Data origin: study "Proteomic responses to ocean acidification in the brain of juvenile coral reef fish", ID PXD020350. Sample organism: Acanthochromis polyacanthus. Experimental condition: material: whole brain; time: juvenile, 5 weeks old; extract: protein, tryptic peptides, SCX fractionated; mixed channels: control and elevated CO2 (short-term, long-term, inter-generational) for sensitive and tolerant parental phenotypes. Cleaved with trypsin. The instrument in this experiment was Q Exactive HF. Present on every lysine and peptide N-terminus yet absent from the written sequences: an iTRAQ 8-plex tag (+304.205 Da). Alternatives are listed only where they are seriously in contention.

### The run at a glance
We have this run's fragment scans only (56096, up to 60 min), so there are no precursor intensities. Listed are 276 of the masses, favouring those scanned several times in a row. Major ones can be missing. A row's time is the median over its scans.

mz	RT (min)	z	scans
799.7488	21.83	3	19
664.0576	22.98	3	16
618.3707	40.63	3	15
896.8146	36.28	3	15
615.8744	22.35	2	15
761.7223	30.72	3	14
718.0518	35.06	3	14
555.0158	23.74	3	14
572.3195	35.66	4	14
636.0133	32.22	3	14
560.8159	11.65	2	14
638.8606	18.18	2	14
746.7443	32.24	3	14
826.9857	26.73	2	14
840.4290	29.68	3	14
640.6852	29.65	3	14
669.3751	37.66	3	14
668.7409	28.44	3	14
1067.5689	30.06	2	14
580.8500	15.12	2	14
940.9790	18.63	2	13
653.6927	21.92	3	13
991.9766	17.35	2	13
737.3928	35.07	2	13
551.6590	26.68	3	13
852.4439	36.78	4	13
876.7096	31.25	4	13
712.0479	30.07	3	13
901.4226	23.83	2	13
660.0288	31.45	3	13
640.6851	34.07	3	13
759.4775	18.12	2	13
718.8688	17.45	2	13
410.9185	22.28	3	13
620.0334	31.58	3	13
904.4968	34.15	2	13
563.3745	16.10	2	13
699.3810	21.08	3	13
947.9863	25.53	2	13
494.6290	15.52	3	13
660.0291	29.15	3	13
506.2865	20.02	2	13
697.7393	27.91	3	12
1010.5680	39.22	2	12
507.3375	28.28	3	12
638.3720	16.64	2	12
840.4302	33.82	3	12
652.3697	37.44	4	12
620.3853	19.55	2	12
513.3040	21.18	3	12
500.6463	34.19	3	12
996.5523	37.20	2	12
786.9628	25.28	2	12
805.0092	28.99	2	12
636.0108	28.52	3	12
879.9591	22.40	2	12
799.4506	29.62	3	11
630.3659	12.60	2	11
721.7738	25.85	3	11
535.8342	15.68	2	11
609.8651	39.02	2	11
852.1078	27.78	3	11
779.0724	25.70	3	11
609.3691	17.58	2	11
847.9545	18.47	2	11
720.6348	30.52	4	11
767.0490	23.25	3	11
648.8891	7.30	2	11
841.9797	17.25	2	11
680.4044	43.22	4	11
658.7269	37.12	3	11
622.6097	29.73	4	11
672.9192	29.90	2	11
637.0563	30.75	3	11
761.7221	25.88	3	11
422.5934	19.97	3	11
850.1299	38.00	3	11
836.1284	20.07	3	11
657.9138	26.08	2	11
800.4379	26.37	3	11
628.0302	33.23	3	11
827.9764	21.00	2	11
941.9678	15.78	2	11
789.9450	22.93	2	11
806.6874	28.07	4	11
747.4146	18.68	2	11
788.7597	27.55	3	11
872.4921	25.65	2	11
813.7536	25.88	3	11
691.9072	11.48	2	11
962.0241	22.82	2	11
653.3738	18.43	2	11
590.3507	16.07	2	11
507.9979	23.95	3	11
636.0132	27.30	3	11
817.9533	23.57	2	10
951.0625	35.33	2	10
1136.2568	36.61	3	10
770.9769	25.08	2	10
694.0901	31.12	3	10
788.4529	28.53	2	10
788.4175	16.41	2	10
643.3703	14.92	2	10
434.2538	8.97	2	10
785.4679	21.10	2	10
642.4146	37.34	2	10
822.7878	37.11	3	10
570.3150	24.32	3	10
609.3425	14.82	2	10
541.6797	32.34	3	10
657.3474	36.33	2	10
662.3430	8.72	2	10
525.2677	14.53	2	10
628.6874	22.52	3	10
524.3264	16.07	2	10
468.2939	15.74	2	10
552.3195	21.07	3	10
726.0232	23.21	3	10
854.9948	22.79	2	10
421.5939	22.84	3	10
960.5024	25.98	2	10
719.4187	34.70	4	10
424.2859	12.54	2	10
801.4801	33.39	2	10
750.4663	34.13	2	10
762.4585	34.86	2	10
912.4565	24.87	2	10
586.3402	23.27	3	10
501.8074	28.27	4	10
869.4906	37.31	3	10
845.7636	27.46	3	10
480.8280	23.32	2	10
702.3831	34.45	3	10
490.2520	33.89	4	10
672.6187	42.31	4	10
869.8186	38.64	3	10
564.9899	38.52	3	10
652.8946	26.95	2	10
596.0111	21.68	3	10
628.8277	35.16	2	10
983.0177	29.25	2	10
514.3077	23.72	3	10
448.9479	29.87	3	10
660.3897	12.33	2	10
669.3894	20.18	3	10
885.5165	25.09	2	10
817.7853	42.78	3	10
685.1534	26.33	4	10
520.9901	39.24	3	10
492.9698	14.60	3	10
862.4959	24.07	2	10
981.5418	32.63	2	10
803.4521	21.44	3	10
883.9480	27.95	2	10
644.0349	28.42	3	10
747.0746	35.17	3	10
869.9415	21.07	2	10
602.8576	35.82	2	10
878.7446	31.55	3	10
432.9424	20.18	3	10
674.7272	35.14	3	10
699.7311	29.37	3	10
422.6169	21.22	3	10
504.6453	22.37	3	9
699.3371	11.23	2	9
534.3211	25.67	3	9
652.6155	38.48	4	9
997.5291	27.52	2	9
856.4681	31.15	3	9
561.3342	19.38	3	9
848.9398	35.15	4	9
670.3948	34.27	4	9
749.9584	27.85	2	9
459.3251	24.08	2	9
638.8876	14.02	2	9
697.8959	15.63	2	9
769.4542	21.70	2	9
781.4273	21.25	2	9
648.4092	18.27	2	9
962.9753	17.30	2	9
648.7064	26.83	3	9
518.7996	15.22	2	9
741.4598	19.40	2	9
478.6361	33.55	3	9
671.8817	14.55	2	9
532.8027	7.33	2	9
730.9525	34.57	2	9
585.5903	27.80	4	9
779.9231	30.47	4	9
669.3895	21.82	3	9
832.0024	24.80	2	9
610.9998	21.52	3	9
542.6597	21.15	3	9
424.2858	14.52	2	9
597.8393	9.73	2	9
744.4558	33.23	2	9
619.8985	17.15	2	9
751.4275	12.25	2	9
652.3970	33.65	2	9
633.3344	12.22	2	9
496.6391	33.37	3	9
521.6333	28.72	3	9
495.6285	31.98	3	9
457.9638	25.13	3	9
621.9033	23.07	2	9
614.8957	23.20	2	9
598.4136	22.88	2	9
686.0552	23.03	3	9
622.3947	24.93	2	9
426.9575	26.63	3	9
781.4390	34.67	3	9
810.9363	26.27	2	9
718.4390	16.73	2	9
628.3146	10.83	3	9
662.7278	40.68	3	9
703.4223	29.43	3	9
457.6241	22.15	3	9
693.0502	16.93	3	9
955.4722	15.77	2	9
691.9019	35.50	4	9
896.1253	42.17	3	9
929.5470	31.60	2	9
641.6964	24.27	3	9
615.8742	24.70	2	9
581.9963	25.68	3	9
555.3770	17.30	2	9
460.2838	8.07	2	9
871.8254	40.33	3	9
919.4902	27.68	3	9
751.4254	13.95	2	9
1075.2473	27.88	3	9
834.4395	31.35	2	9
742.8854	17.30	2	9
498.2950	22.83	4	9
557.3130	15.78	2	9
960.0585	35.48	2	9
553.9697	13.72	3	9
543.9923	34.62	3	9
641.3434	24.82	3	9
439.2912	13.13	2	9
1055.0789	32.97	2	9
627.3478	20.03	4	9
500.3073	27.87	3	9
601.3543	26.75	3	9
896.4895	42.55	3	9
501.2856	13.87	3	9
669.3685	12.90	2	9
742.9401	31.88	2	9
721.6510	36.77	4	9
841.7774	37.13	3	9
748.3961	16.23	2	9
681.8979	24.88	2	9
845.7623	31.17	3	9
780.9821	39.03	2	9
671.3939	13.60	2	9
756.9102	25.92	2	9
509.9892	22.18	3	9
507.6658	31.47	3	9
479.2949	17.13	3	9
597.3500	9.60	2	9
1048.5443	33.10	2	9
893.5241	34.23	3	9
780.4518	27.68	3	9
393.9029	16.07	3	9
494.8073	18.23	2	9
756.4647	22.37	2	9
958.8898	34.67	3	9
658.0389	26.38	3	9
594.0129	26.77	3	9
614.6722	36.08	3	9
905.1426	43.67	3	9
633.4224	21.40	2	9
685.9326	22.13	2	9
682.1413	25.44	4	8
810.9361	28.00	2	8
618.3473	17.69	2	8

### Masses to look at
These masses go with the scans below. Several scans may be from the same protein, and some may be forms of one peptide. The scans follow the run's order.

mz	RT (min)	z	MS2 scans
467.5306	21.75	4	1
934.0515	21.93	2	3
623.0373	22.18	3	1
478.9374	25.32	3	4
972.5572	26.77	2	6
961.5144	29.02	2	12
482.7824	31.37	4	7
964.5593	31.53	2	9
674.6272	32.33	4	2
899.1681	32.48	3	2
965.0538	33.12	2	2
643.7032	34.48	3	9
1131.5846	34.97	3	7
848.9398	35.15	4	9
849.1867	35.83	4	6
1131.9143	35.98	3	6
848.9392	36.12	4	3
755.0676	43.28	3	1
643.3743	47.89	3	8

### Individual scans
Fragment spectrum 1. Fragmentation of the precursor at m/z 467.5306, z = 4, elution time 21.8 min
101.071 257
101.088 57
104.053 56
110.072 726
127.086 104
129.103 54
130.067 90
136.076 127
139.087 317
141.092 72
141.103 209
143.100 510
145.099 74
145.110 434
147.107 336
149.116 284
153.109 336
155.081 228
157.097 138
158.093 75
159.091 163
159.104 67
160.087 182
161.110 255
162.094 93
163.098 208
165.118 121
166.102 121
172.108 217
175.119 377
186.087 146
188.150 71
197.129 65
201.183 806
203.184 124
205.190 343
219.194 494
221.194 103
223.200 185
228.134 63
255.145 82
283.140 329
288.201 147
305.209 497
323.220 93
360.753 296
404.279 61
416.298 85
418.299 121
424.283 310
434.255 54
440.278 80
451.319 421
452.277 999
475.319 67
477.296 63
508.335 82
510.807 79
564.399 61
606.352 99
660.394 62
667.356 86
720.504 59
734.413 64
Best candidate: FPGQLNADLRK, confident
Peak identities: immonium Q (101.071) | whole tag (305.209) | y3(2+) (360.753) | a1 (424.283) | y1 (451.319) | b1 (452.277) | y6(2+) (510.807) | b3 (606.352) | y3 (720.504) | b4 (734.413)

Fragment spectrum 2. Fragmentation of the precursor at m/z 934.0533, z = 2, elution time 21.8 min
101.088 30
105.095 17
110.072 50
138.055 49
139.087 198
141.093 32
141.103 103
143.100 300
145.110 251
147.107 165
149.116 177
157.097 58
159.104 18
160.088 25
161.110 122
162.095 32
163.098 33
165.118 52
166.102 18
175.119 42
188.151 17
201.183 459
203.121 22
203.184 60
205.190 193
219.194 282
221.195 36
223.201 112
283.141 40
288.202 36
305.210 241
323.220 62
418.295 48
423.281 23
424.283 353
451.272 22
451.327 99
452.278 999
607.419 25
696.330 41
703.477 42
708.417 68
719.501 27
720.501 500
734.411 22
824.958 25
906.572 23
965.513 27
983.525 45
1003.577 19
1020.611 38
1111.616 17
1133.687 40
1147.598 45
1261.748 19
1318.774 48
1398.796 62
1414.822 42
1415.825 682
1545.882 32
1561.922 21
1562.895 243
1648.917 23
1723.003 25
The same neutral mass as scan 1, at another charge and at about the same time. Recurring here: scan 1's b1, b4 and y3.
Best candidate: FPGQLNADLRK, confident
Peak identities: int PGQ (283.141) | whole tag (305.210) | a1 (424.283) | b1 (452.278) | y2 (607.419) | y3-NH3 (703.477) | y10(2+) (708.417) | y3 (720.501) | b4 (734.411) | y5 (906.572) | y6-NH3 (1003.577) | y6 (1020.611) | y7 (1133.687) | b8 (1147.598) | y8 (1261.748) | y9 (1318.774) | y10 (1415.825)

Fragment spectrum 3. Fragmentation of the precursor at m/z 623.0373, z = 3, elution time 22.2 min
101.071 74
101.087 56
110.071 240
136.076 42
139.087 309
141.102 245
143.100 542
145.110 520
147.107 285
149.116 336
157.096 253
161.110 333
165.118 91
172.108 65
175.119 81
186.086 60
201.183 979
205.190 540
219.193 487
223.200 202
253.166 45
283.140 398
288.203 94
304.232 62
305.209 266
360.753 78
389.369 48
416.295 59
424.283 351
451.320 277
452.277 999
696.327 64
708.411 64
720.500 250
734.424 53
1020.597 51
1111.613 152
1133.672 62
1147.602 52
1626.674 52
The same neutral mass as scan 2, in a different charge state and at about the same time. Shared peaks include scan 2's b1, b4, b8, y3, y6, y7 and y10(2+).
Best candidate: FPGQLNADLRK, confident
Peak identities: immonium Q (101.071) | int PGQ (283.140) | whole tag (305.209) | y3(2+) (360.753) | a1 (424.283) | y1 (451.320) | b1 (452.277) | y10(2+) (708.411) | y3 (720.500) | b4 (734.424) | y6 (1020.597) | y7 (1133.672) | b8 (1147.602)

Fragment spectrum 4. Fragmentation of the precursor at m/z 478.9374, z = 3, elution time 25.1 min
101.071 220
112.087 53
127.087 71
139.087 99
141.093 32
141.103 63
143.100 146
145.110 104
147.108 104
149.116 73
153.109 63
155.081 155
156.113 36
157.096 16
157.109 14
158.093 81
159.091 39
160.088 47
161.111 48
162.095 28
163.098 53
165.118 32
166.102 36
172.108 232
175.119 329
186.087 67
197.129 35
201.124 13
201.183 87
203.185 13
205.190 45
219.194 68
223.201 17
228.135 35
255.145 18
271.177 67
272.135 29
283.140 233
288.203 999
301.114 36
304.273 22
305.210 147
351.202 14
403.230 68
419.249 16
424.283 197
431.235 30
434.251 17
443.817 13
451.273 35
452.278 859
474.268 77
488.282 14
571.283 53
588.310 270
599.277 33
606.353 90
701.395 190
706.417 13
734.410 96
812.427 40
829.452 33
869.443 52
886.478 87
Compared with scan 3, this peptide measures about 432.30 Da lighter. Shared peaks include that scan's b1 and b4. Shifted by that mass: that scan's y3 to 288.203 (y2 here), y6 to 588.310 (y5 here).
Best candidate: FPGQLNADLR, confident
Peak identities: immonium Q (101.071) | immonium R-NH3 (112.087) | int PG-CO (127.087) | int PG (155.081) | y1-H2O (157.109) | y1-NH3 (158.093) | y1 (175.119) | int GQ (186.087) | int LN (228.135) | y2-NH3 (271.177) | int PGQ (283.140) | y2 (288.203) | int NAD (301.114) | whole tag (305.210) | y6(2+) (351.202) | y3 (403.230) | a1 (424.283) | b1 (452.278) | y4 (474.268) | y5-NH3 (571.283) | y5 (588.310) | b3 (606.353) | y6 (701.395) | a4 (706.417) | b4 (734.410) | y7-NH3 (812.427) | y7 (829.452) | y8-NH3 (869.443) | y8 (886.478)

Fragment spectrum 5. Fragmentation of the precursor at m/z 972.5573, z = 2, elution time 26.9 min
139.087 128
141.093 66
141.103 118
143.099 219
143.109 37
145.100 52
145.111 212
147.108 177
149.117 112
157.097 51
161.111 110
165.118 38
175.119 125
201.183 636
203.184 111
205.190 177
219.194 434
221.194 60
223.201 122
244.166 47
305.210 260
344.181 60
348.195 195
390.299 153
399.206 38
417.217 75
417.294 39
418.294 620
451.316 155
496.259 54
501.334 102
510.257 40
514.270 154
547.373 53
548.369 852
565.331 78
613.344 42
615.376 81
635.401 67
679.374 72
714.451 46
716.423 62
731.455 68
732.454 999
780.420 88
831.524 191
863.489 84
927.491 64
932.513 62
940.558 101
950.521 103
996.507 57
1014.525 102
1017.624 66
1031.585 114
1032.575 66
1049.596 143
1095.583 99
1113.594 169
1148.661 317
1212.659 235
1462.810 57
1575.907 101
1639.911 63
Best candidate: IM(+15.99)NTFSVVPSPK, confident
Peak identities: whole tag (305.210) | a1 (390.299) | b1 (418.294) | y1 (451.316) | b2-CH4SO (501.334) | y2 (548.369) | b2 (565.331) | b3-CH4SO (615.376) | y3 (635.401) | b3 (679.374) | y4-H2O (714.451) | b4-CH4SO (716.423) | y4 (732.454) | b4 (780.420) | y5 (831.524) | b5-CH4SO (863.489) | b5 (927.491) | precursor-CH4SO(2+) (940.558) | b6-CH4SO (950.521) | b6-H2O (996.507) | b6 (1014.525) | y7 (1017.624) | b7-CH4SO (1049.596) | b7-H2O (1095.583) | b7 (1113.594) | b8-CH4SO (1148.661) | b8 (1212.659) | y11-CH4SO (1462.810)

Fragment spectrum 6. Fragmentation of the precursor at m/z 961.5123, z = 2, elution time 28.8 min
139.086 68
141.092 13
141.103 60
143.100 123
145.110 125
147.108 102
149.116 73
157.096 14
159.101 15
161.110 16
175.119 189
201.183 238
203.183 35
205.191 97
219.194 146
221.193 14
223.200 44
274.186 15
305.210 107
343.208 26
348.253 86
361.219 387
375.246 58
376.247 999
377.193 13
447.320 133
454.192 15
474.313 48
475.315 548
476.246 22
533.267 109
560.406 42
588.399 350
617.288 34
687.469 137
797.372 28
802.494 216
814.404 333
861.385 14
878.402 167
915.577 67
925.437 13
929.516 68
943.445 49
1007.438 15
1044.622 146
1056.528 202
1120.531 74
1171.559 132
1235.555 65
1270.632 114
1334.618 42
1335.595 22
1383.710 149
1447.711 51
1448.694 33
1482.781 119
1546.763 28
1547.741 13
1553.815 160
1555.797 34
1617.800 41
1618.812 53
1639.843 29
Best candidate: AVLVDLEPGTM(+15.99)DSVR, confident
Peak identities: y1 (175.119) | y2 (274.186) | whole tag (305.210) | y3-H2O (343.208) | a1 (348.253) | y3 (361.219) | b1 (376.247) | a2 (447.320) | b2 (475.315) | y4 (476.246) | a3 (560.406) | b3 (588.399) | b4 (687.469) | b5 (802.494) | y8-CH4SO (814.404) | y8-NH3 (861.385) | y8 (878.402) | b6 (915.577) | precursor-CH4SO(2+) (929.516) | y9-CH4SO (943.445) | y9 (1007.438) | b7 (1044.622) | y10-CH4SO (1056.528) | y10 (1120.531) | y11-CH4SO (1171.559) | y11 (1235.555) | y12-CH4SO (1270.632) | y12 (1334.618) | y13-CH4SO (1383.710) | y13 (1447.711) | y14-CH4SO (1482.781) | y14 (1546.763)

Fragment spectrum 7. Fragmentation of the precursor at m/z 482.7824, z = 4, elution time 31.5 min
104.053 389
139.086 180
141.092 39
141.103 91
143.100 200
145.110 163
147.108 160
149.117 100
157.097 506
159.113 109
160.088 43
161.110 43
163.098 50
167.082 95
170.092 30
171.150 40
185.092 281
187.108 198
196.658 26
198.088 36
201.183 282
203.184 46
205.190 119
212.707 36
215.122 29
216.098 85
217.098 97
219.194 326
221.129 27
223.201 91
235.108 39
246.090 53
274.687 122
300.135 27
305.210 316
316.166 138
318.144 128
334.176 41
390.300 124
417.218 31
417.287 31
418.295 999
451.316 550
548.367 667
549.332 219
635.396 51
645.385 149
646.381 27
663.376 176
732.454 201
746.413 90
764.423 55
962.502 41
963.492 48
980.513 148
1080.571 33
Against scan 5, the neutral mass is about 16.00 Da lighter. Recurring here: that scan's b1, y1, y2, y3 and y4. Shifted by that mass: scan 5's b2 to 549.332, b3 to 663.376, b4 to 764.423.
Best candidate: IMNTFSVVPSPK, confident
Peak identities: immonium M (104.053) | int PS-CO (157.097) | int SV-CO (159.113) | int PS-H2O (167.082) | int PS (185.092) | int SV (187.108) | int NT-H2O (198.088) | int NT (216.098) | int FS-H2O (217.098) | int FS (235.108) | int MN (246.090) | y2(2+) (274.687) | whole tag (305.210) | int FSV-H2O (316.166) | int FSV (334.176) | a1 (390.300) | b1 (418.295) | y1 (451.316) | y2 (548.367) | b2 (549.332) | y3 (635.396) | b3 (663.376) | y4 (732.454) | b4-H2O (746.413) | b4 (764.423) | b6-H2O (980.513) | b7-NH3 (1080.571)

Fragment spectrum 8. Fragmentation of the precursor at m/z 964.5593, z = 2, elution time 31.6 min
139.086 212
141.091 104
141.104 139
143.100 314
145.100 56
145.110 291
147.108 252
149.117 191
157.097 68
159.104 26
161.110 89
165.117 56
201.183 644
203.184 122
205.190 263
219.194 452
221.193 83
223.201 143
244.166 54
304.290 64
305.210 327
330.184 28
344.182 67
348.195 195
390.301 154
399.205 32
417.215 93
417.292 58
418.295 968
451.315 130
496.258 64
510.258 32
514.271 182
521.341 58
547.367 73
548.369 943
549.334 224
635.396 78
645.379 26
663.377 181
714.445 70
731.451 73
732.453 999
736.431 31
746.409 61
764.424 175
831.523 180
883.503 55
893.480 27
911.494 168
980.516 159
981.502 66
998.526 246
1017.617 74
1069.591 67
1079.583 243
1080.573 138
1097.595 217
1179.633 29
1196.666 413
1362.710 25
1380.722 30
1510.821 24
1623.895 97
Same neutral mass as scan 7, in a different charge state and at about the same time. Shared peaks include that scan's b1, b2, b3, b4, y1, y2, y3 and y4.
Best candidate: IMNTFSVVPSPK, confident
Peak identities: whole tag (305.210) | a1 (390.301) | b1 (418.295) | y1 (451.315) | a2 (521.341) | y2 (548.369) | b2 (549.334) | y3 (635.396) | b3 (663.377) | y4-H2O (714.445) | y4 (732.453) | a4 (736.431) | b4-H2O (746.409) | b4 (764.424) | y5 (831.523) | a5 (883.503) | b5-H2O (893.480) | b5 (911.494) | b6-H2O (980.516) | b6-NH3 (981.502) | b6 (998.526) | y7 (1017.617) | a7 (1069.591) | b7-H2O (1079.583) | b7-NH3 (1080.573) | b7 (1097.595) | b8-NH3 (1179.633) | b8 (1196.666) | y11 (1510.821)

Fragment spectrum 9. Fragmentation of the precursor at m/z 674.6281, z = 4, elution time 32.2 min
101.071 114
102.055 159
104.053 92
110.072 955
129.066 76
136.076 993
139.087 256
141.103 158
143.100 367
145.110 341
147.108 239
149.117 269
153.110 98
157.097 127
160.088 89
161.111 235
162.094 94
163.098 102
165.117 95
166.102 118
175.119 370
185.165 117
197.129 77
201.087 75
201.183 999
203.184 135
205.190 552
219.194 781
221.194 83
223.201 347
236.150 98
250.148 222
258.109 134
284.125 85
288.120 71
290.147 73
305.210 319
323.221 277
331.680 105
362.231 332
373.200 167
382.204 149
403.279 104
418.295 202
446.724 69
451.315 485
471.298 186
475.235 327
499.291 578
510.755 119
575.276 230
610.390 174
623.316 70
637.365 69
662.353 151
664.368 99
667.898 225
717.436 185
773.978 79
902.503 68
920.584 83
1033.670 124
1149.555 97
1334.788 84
Best candidate: GHYTEGAELVDSVLDVVRK, confident
Peak identities: int GA-CO (101.071) | immonium E (102.055) | immonium H (110.072) | int GA (129.066) | immonium Y (136.076) | int AE (201.087) | b2(2+) (250.148) | int EGA (258.109) | int TEG (288.120) | whole tag (305.210) | b3(2+) (331.680) | b1 (362.231) | b4-H2O(2+) (373.200) | b4(2+) (382.204) | y4(2+) (403.279) | b5(2+) (446.724) | y1 (451.315) | a2 (471.298) | b6(2+) (475.235) | b2 (499.291) | b7(2+) (510.755) | b8(2+) (575.276) | y8(2+) (610.390) | b3 (662.353) | y9(2+) (667.898) | y10(2+) (717.436) | y11(2+) (773.978) | y5 (920.584) | y6 (1033.670) | b8 (1149.555) | y9 (1334.788)

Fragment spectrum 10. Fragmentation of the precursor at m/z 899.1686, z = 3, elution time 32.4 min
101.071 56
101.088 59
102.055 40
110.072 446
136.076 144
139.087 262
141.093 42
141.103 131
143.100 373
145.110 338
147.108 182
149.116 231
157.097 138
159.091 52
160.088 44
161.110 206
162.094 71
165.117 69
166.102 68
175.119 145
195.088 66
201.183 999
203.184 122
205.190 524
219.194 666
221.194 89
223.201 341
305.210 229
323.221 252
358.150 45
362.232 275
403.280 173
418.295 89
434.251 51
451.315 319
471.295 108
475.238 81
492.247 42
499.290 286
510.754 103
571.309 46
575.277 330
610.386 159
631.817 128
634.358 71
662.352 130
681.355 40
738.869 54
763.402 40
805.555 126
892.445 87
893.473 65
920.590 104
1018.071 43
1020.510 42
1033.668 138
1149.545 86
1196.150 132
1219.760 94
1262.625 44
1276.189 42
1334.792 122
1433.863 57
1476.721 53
The same neutral mass as scan 9, in a different charge state and at about the same time. The peaks in common include scan 9's b8, b8(2+), y1, y4(2+), y5, y6, y8(2+) and y9.
Best candidate: GHYTEGAELVDSVLDVVRK, confident
Peak identities: immonium E (102.055) | immonium H (110.072) | immonium Y (136.076) | whole tag (305.210) | b1 (362.232) | y4(2+) (403.280) | y1 (451.315) | a2 (471.295) | b6(2+) (475.238) | b2 (499.290) | b7(2+) (510.754) | b8(2+) (575.277) | y8(2+) (610.386) | b9(2+) (631.817) | a3 (634.358) | b3 (662.352) | b10(2+) (681.355) | b11(2+) (738.869) | b4 (763.402) | y4 (805.555) | b5 (892.445) | y5 (920.590) | b7 (1020.510) | y6 (1033.668) | b8 (1149.545) | y8 (1219.760) | b9 (1262.625) | y9 (1334.792) | y10 (1433.863) | b11 (1476.721)

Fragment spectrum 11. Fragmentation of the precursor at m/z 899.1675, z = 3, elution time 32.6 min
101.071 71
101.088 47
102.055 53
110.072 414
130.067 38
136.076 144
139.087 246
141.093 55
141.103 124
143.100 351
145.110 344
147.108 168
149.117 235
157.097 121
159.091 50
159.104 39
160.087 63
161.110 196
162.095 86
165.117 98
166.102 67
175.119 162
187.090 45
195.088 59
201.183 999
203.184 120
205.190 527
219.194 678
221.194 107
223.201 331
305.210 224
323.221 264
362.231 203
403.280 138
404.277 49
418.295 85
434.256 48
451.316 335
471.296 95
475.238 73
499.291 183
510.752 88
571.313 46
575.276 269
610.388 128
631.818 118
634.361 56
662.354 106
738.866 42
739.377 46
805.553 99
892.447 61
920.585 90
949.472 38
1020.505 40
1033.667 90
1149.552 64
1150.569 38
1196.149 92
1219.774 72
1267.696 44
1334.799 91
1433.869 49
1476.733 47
The same neutral mass as scan 9, in a different charge state and at about the same time. The peaks in common include that scan's b8, b8(2+), y1, y4(2+), y5, y6, y8(2+) and y9.
Best candidate: GHYTEGAELVDSVLDVVRK, confident
Peak identities: immonium E (102.055) | immonium H (110.072) | immonium Y (136.076) | whole tag (305.210) | b1 (362.231) | y4(2+) (403.280) | y1 (451.316) | a2 (471.296) | b6(2+) (475.238) | b2 (499.291) | b7(2+) (510.752) | b8(2+) (575.276) | y8(2+) (610.388) | b9(2+) (631.818) | a3 (634.361) | b3 (662.354) | b11(2+) (738.866) | y4 (805.553) | b5 (892.447) | y5 (920.585) | b6 (949.472) | b7 (1020.505) | y6 (1033.667) | b8 (1149.552) | y8 (1219.774) | y9 (1334.799) | y10 (1433.869) | b11 (1476.733)

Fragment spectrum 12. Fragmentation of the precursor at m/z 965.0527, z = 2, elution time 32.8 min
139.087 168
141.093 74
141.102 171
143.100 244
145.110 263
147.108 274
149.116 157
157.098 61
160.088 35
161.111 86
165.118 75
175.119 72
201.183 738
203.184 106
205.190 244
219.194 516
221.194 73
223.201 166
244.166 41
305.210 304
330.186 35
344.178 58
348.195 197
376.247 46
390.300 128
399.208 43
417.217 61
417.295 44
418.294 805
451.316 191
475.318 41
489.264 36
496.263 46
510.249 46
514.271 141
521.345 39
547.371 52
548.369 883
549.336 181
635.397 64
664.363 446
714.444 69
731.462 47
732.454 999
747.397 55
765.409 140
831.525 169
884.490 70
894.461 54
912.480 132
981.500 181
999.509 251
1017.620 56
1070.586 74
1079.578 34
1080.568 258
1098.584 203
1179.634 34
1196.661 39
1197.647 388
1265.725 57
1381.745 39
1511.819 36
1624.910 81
Against scan 8, the neutral mass is about 0.99 Da heavier. Recurring here: that scan's b1, b2, y1, y2, y3, y4, y5 and y7. Moved by the same mass: scan 8's b3 to 664.363, b4 to 765.409, b5 to 912.480, b6 to 999.509, b7 to 1098.584.
Best candidate: IMN(+0.98)TFSVVPSPK, confident
Peak identities: whole tag (305.210) | a1 (390.300) | b1 (418.294) | y1 (451.316) | a2 (521.345) | y2 (548.369) | b2 (549.336) | y3 (635.397) | b3 (664.363) | y4-H2O (714.444) | y4 (732.454) | b4-H2O (747.397) | b4 (765.409) | y5 (831.525) | b5-H2O (894.461) | b5 (912.480) | b6-H2O (981.500) | b6 (999.509) | y7 (1017.620) | a7 (1070.586) | b7-H2O (1080.568) | b7 (1098.584) | b8-H2O (1179.634) | b8 (1197.647) | y9 (1265.725) | b10 (1381.745) | y11 (1511.819)

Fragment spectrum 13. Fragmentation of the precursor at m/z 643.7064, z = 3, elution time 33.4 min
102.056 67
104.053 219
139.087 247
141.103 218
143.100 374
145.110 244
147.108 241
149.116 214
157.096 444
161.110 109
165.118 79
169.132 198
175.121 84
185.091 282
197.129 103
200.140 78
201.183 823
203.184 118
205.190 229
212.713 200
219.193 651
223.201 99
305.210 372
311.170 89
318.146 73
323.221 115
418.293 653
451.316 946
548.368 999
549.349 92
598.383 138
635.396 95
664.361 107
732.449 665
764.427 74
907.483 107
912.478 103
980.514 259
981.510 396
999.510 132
Same neutral mass as scan 12, at another charge. The peaks in common include scan 12's b1, b3, b5, b6, y1, y2, y3 and y4.
Best candidate: IMN(+0.98)TFSVVPSPK, probable
Peak identities: immonium M (104.053) | int PS-CO (157.096) | int VP-CO (169.132) | int PS (185.091) | int VP (197.129) | whole tag (305.210) | b1 (418.293) | y1 (451.316) | y2 (548.368) | y3 (635.396) | b3 (664.361) | y4 (732.449) | b5 (912.478) | b6-H2O (981.510) | b6 (999.510)

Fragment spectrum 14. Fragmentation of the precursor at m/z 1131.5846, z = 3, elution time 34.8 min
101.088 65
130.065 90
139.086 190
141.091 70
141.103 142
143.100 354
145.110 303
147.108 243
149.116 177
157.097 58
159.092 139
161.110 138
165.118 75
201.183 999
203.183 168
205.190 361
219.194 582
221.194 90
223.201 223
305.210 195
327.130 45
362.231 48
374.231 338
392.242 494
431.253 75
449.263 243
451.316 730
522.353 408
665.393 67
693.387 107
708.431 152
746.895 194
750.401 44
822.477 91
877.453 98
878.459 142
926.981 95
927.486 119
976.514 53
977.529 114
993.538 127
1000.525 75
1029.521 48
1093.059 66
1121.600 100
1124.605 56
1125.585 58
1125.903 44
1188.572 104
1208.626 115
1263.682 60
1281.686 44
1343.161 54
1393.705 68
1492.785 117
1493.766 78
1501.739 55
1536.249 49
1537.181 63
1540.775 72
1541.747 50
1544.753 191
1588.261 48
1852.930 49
Best candidate: SGPFGQVFRPDNFVFGQSGAGNNWAK, confident
Peak identities: immonium W (159.092) | whole tag (305.210) | int PDN (327.130) | b1 (392.242) | b2-H2O (431.253) | b2 (449.263) | y1 (451.316) | y2 (522.353) | a4 (665.393) | b4 (693.387) | y3 (708.431) | b11(2+) (746.895) | b5 (750.401) | y4 (822.477) | b13(2+) (877.453) | b6 (878.459) | b14(2+) (926.981) | b14(2+) isotope (927.486) | y6-NH3 (976.514) | b7 (977.529) | y6 (993.538) | b15(2+) (1000.525) | b17(2+) (1093.059) | y8 (1121.600) | b8 (1124.605) | precursor-H2O(3+) (1125.585) | precursor-NH3(3+) (1125.903) | y9 (1208.626) | b9-NH3 (1263.682) | b23(2+) (1343.161) | y11 (1393.705) | b11 (1492.785) | y12 (1540.775) | b14 (1852.930)

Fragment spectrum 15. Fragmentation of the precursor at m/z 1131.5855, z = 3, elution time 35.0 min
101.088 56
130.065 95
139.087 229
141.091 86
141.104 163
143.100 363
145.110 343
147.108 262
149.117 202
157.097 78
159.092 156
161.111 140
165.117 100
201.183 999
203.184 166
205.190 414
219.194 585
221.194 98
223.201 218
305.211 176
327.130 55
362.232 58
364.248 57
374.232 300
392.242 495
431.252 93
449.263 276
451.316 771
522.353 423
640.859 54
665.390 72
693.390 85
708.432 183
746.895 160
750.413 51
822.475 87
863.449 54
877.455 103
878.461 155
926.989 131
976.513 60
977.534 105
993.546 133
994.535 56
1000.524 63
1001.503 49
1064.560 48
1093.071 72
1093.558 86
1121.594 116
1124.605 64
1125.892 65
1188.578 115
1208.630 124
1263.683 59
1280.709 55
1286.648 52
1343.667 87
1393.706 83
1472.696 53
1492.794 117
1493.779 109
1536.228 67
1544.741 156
Same precursor as scan 14 and at about the same time. Recurring here: scan 14's y1, y2, y3, y4, y6, y8, y9 and y11.
Best candidate: SGPFGQVFRPDNFVFGQSGAGNNWAK, confident
Peak identities: immonium W (159.092) | whole tag (305.211) | int PDN (327.130) | a1 (364.248) | b1 (392.242) | b2-H2O (431.252) | b2 (449.263) | y1 (451.316) | y2 (522.353) | b9(2+) (640.859) | a4 (665.390) | b4 (693.390) | y3 (708.432) | b11(2+) (746.895) | b5 (750.413) | y4 (822.475) | b13(2+) (877.455) | b6 (878.461) | b14(2+) (926.989) | y6-NH3 (976.513) | b7 (977.534) | y6 (993.546) | b15(2+) (1000.524) | y7 (1064.560) | b17(2+) (1093.071) | y8 (1121.594) | b8 (1124.605) | precursor-NH3(3+) (1125.892) | y9 (1208.630) | b9-NH3 (1263.683) | b9 (1280.709) | y11 (1393.706) | b11 (1492.794)

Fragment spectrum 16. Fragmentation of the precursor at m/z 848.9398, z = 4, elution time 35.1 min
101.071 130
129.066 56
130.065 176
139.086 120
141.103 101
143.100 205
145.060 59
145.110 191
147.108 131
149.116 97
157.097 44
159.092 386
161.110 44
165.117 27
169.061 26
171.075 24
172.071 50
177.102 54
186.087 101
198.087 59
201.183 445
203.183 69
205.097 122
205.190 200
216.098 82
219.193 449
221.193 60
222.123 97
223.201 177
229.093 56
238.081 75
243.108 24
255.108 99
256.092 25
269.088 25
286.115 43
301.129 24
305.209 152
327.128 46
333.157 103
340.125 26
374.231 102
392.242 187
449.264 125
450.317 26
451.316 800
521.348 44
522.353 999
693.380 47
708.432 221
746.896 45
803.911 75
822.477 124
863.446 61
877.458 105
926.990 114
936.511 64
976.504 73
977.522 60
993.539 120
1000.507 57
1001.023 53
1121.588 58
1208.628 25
Same neutral mass as scan 14, in a different charge state and at about the same time. The peaks in common include scan 14's b15(2+), y1, y2, y3, y4, y6, y8 and y9.
Best candidate: SGPFGQVFRPDNFVFGQSGAGNNWAK, confident
Peak identities: immonium Q (101.071) | int GA (129.066) | int SG (145.060) | immonium W (159.092) | int GN (172.071) | int FG-CO (177.102) | int GQ (186.087) | int QS-H2O (198.087) | int FG (205.097) | int QS (216.098) | int NN (229.093) | int AGN (243.108) | int GNN (286.115) | int NW (301.129) | whole tag (305.209) | int PDN (327.128) | b1 (392.242) | b2 (449.264) | y1 (451.316) | y2 (522.353) | b4 (693.380) | y3 (708.432) | b11(2+) (746.896) | b12(2+) (803.911) | y4 (822.477) | b13(2+) (877.458) | b14(2+) (926.990) | y5 (936.511) | y6-NH3 (976.504) | b7 (977.522) | y6 (993.539) | b15(2+) (1000.507) | y8 (1121.588) | y9 (1208.628)

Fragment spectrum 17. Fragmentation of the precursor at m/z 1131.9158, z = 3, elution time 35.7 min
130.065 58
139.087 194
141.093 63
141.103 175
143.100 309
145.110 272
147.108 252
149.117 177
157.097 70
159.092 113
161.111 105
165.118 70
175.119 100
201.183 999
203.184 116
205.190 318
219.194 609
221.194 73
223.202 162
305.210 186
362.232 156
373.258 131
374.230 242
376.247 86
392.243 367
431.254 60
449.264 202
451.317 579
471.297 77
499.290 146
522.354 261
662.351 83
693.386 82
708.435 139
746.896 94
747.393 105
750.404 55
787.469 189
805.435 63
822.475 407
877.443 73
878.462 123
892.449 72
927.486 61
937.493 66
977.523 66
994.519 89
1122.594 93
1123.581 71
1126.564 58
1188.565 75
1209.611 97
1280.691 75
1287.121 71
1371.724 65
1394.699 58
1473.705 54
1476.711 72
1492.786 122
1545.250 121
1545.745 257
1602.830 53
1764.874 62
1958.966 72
Compared with scan 15, the neutral mass is about 0.99 Da heavier. The peaks in common include scan 15's b9, b11, b11(2+), b13(2+), y1, y2, y3 and y4. Shifted by that mass: scan 15's y6 to 994.519, y8 to 1122.594, y9 to 1209.611, y11 to 1394.699.
Best candidate: SGPFGQVFRPDNFVFGQSGAGN(+0.98)NWAK, confident
Peak identities: immonium W (159.092) | whole tag (305.210) | b1 (392.243) | b2-H2O (431.254) | b2 (449.264) | y1 (451.317) | y2 (522.354) | b4 (693.386) | y3 (708.435) | b11(2+) (746.896) | b11(2+) isotope (747.393) | b5 (750.404) | y4-NH3 (805.435) | y4 (822.475) | b13(2+) (877.443) | b6 (878.462) | y5 (937.493) | b7 (977.523) | y6 (994.519) | y8 (1122.594) | y18-H2O(2+) (1126.564) | y9 (1209.611) | b9 (1280.691) | y11 (1394.699) | b11 (1492.786)

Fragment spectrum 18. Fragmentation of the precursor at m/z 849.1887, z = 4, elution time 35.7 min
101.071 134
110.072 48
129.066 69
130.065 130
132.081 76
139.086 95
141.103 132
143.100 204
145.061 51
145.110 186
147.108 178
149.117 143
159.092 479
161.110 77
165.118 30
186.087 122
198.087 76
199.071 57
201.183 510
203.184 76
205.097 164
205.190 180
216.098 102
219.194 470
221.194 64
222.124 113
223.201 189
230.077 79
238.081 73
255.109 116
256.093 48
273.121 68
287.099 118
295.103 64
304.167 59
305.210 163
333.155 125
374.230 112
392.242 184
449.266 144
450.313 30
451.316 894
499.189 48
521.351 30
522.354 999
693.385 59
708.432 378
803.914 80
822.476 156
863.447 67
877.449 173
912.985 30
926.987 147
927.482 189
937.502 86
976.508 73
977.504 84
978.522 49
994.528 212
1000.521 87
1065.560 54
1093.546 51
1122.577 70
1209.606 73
Same neutral mass as scan 17, in a different charge state and at about the same time. Recurring here: scan 17's y1, y2, y3, y4, y5, y6, y8 and y9.
Best candidate: SGPFGQVFRPDNFVFGQSGAGN(+0.98)NWAK, probable or SGPFGQVFRPDNFVFGQSGAGNN(+0.98)WAK, unlikely
Peak identities, assuming the first: immonium Q (101.071) | int GA (129.066) | int SG (145.061) | immonium W (159.092) | int GQ (186.087) | int QS-H2O (198.087) | int FG (205.097) | int QS (216.098) | int DN (230.077) | int GN(+0.98)N (287.099) | int VFG (304.167) | whole tag (305.210) | int FGQ (333.155) | b1 (392.242) | b2 (449.266) | y1 (451.316) | y2 (522.354) | b4 (693.385) | y3 (708.432) | b12(2+) (803.914) | y4 (822.476) | b13(2+) (877.449) | b14(2+) (926.987) | b14(2+) isotope (927.482) | y5 (937.502) | y6-NH3 (977.504) | y6 (994.528) | b15(2+) (1000.521) | y7 (1065.560) | y8 (1122.577) | y9 (1209.606)

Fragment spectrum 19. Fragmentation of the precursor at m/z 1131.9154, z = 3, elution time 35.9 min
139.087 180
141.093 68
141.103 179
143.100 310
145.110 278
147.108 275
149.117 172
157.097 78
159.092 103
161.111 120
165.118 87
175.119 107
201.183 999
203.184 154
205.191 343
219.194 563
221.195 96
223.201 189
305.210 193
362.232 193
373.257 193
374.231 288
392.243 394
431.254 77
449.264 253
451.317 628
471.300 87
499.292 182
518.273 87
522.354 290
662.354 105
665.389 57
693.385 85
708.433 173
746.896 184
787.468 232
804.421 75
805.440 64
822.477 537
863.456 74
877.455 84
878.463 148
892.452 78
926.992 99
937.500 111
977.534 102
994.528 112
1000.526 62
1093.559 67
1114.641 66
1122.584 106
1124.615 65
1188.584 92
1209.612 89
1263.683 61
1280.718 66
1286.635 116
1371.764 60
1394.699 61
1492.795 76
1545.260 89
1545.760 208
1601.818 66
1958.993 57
Same precursor as scan 17 and at about the same time. Recurring here: that scan's y2, y3, y4, y5, y6, y8, y9 and y11.
Best candidate: SGPFGQVFRPDNFVFGQSGAGN(+0.98)NWAK, confident
Peak identities: immonium W (159.092) | whole tag (305.210) | b1 (392.243) | b2-H2O (431.254) | b2 (449.264) | y1 (451.317) | y2 (522.354) | a4 (665.389) | b4 (693.385) | y3 (708.433) | b11(2+) (746.896) | y4-NH3 (805.440) | y4 (822.477) | b13(2+) (877.455) | b6 (878.463) | b14(2+) (926.992) | y5 (937.500) | b7 (977.534) | y6 (994.528) | b15(2+) (1000.526) | y8 (1122.584) | b8 (1124.615) | y9 (1209.612) | b9-NH3 (1263.683) | b9 (1280.718) | b22(2+) (1286.635) | y11 (1394.699) | b11 (1492.795)

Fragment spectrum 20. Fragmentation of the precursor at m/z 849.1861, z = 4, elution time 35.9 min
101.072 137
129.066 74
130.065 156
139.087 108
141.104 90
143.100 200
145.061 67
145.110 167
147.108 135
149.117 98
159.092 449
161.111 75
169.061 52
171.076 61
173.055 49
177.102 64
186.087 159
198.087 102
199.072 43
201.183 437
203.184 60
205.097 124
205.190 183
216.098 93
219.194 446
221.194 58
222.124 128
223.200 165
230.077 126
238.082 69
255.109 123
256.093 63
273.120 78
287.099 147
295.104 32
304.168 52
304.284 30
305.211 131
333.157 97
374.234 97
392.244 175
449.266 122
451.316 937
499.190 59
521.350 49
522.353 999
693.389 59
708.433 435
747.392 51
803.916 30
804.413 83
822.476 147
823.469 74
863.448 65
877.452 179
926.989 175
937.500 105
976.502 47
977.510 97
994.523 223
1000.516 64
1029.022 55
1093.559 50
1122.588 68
The same neutral mass as scan 19, in a different charge state and at about the same time. The peaks in common include that scan's b15(2+), y1, y2, y3, y4, y5, y6 and y8.
Best candidate: SGPFGQVFRPDNFVFGQSGAGN(+0.98)NWAK, likely or SGPFGQVFRPDNFVFGQSGAGNN(+0.98)WAK, unlikely
Peak identities, assuming the first: immonium Q (101.072) | int GA (129.066) | int SG (145.061) | immonium W (159.092) | int GN(+0.98) (173.055) | int FG-CO (177.102) | int GQ (186.087) | int QS-H2O (198.087) | int FG (205.097) | int QS (216.098) | int DN (230.077) | int GQS-H2O (255.109) | int GQS (273.120) | int GN(+0.98)N (287.099) | whole tag (305.211) | int FGQ (333.157) | b1 (392.244) | b2 (449.266) | y1 (451.316) | y2 (522.353) | b4 (693.389) | y3 (708.433) | b12(2+) (803.916) | y4 (822.476) | b13(2+) (877.452) | b14(2+) (926.989) | y5 (937.500) | y6 (994.523) | b15(2+) (1000.516) | b16(2+) (1029.022) | y8 (1122.588)

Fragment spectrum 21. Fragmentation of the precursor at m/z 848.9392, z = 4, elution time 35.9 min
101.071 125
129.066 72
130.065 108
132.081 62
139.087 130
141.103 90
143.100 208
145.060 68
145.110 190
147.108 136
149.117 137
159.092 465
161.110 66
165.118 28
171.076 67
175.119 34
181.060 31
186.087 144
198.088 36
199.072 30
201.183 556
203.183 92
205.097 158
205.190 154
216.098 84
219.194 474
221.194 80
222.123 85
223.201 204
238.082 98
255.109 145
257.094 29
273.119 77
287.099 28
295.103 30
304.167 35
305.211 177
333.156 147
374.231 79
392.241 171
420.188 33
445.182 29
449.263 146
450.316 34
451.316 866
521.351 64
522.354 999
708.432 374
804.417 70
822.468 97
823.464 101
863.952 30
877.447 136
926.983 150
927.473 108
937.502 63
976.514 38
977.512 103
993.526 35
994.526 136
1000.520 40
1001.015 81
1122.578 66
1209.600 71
Same precursor as scan 16. The peaks in common include scan 16's b13(2+), b14(2+), b15(2+), y1, y2, y3, y4 and y6.
Best candidate: SGPFGQVFRPDNFVFGQSGAGNNWAK, probable
Peak identities: immonium Q (101.071) | immonium W (159.092) | int GAG (186.087) | int SGA-H2O (198.088) | int SGA (216.098) | int GQS-H2O (255.109) | int GQS (273.119) | whole tag (305.211) | int FGQ (333.156) | b1 (392.241) | int FGQS (420.188) | b2 (449.263) | y1 (451.316) | y2 (522.354) | y3 (708.432) | y4 (822.468) | y4 isotope (823.464) | b13(2+) (877.447) | b14(2+) (926.983) | y6-NH3 (976.514) | y6 (993.526) | b15(2+) (1000.520) | b15(2+) isotope (1001.015)

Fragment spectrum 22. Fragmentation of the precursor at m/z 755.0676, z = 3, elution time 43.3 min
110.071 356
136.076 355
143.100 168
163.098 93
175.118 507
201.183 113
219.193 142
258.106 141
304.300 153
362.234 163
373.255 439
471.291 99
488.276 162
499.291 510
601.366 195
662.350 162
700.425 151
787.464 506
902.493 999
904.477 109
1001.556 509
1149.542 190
Compared with scan 11, this peptide measures about 432.30 Da lighter. Shared peaks include that scan's b1, b2, b3 and b8. Shifted by that mass: that scan's y4 to 373.255 (y3 here), y5 to 488.276 (y4 here), y6 to 601.366 (y5 here), y8 to 787.464 (y7 here), y9 to 902.493 (y8 here).
Best candidate: GHYTEGAELVDSVLDVVR, confident
Peak identities: immonium H (110.071) | immonium Y (136.076) | y1 (175.118) | int EGA (258.106) | b1 (362.234) | y3 (373.255) | a2 (471.291) | y4 (488.276) | b2 (499.291) | y5 (601.366) | b3 (662.350) | y6 (700.425) | y7 (787.464) | y8 (902.493) | y9 (1001.556) | b8 (1149.542)

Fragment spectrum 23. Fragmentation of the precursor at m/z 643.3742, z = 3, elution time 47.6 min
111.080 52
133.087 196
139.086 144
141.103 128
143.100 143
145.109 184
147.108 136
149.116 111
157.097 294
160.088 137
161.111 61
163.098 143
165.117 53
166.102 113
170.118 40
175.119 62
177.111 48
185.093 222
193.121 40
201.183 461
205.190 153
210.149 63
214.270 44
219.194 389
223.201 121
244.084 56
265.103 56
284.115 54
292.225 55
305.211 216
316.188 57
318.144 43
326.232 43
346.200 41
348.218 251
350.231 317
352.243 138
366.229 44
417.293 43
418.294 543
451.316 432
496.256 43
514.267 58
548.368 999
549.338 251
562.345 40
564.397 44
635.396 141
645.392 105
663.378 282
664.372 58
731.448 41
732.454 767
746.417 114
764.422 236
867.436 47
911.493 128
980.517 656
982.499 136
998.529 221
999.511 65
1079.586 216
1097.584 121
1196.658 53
The same neutral mass as scan 7, at another charge, but 16 min later. Recurring here: scan 7's b1, b2, b3, b4, y1, y2, y3 and y4.
Best candidate: IMNTFSVVPSPK, confident
Peak identities: int PS-CO (157.097) | int PS (185.093) | whole tag (305.211) | b1 (418.294) | y1 (451.316) | y2 (548.368) | b2 (549.338) | y3 (635.396) | b3 (663.378) | y4 (732.454) | b4-H2O (746.417) | b4 (764.422) | b5 (911.493) | b6-H2O (980.517) | b6 (998.529) | b7-H2O (1079.586) | b7 (1097.584) | b8 (1196.658)

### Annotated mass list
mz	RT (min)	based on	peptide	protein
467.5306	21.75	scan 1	FPGQLNADLRK	Tubulin beta chain (A0A3Q1GG69)
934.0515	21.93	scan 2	FPGQLNADLRK	Tubulin beta chain (A0A3Q1GG69)
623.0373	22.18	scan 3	FPGQLNADLRK	Tubulin beta chain (A0A3Q1GG69)
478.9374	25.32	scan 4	FPGQLNADLR	Tubulin beta chain (A0A3Q1GG69)
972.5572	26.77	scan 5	IM(+15.99)NTFSVVPSPK	Tubulin beta chain (A0A3Q1GG69)
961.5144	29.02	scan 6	AVLVDLEPGTM(+15.99)DSVR	Tubulin beta chain (A0A3Q1GG69)
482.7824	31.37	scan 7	IMNTFSVVPSPK	Tubulin beta chain (A0A3Q1GG69)
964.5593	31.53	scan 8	IMNTFSVVPSPK	Tubulin beta chain (A0A3Q1GG69)
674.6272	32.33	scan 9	GHYTEGAELVDSVLDVVRK	Tubulin beta chain (A0A3Q1GG69)
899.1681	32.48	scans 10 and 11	GHYTEGAELVDSVLDVVRK	Tubulin beta chain (A0A3Q1GG69)
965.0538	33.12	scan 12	IMN(+0.98)TFSVVPSPK	Tubulin beta chain (A0A3Q1GG69)
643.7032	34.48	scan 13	IMN(+0.98)TFSVVPSPK	Tubulin beta chain (A0A3Q1GG69)
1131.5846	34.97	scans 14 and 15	SGPFGQVFRPDNFVFGQSGAGNNWAK	Tubulin beta chain (A0A3Q1GG69)
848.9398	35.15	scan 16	SGPFGQVFRPDNFVFGQSGAGNNWAK	Tubulin beta chain (A0A3Q1GG69)
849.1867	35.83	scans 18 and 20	SGPFGQVFRPDNFVFGQSGAGN(+0.98)NWAK (site uncertain)	Tubulin beta chain (A0A3Q1GG69)
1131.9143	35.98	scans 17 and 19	SGPFGQVFRPDNFVFGQSGAGN(+0.98)NWAK	Tubulin beta chain (A0A3Q1GG69)
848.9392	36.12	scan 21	SGPFGQVFRPDNFVFGQSGAGNNWAK	Tubulin beta chain (A0A3Q1GG69)
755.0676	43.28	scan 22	GHYTEGAELVDSVLDVVR	Tubulin beta chain (A0A3Q1GG69)
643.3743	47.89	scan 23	IMNTFSVVPSPK	Tubulin beta chain (A0A3Q1GG69)

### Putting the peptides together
- Scans 1, 2, 3, 4, 5, 6, 7, 8, 9, 10, 11, 12, 13, 14, 15, 16, 17, 18, 19, 20, 21, 22 and 23: 7 peptides of Tubulin beta chain (A0A3Q1GG69). These scans cover residues 63-122, 163-174 and 242-252 of its 445 residues.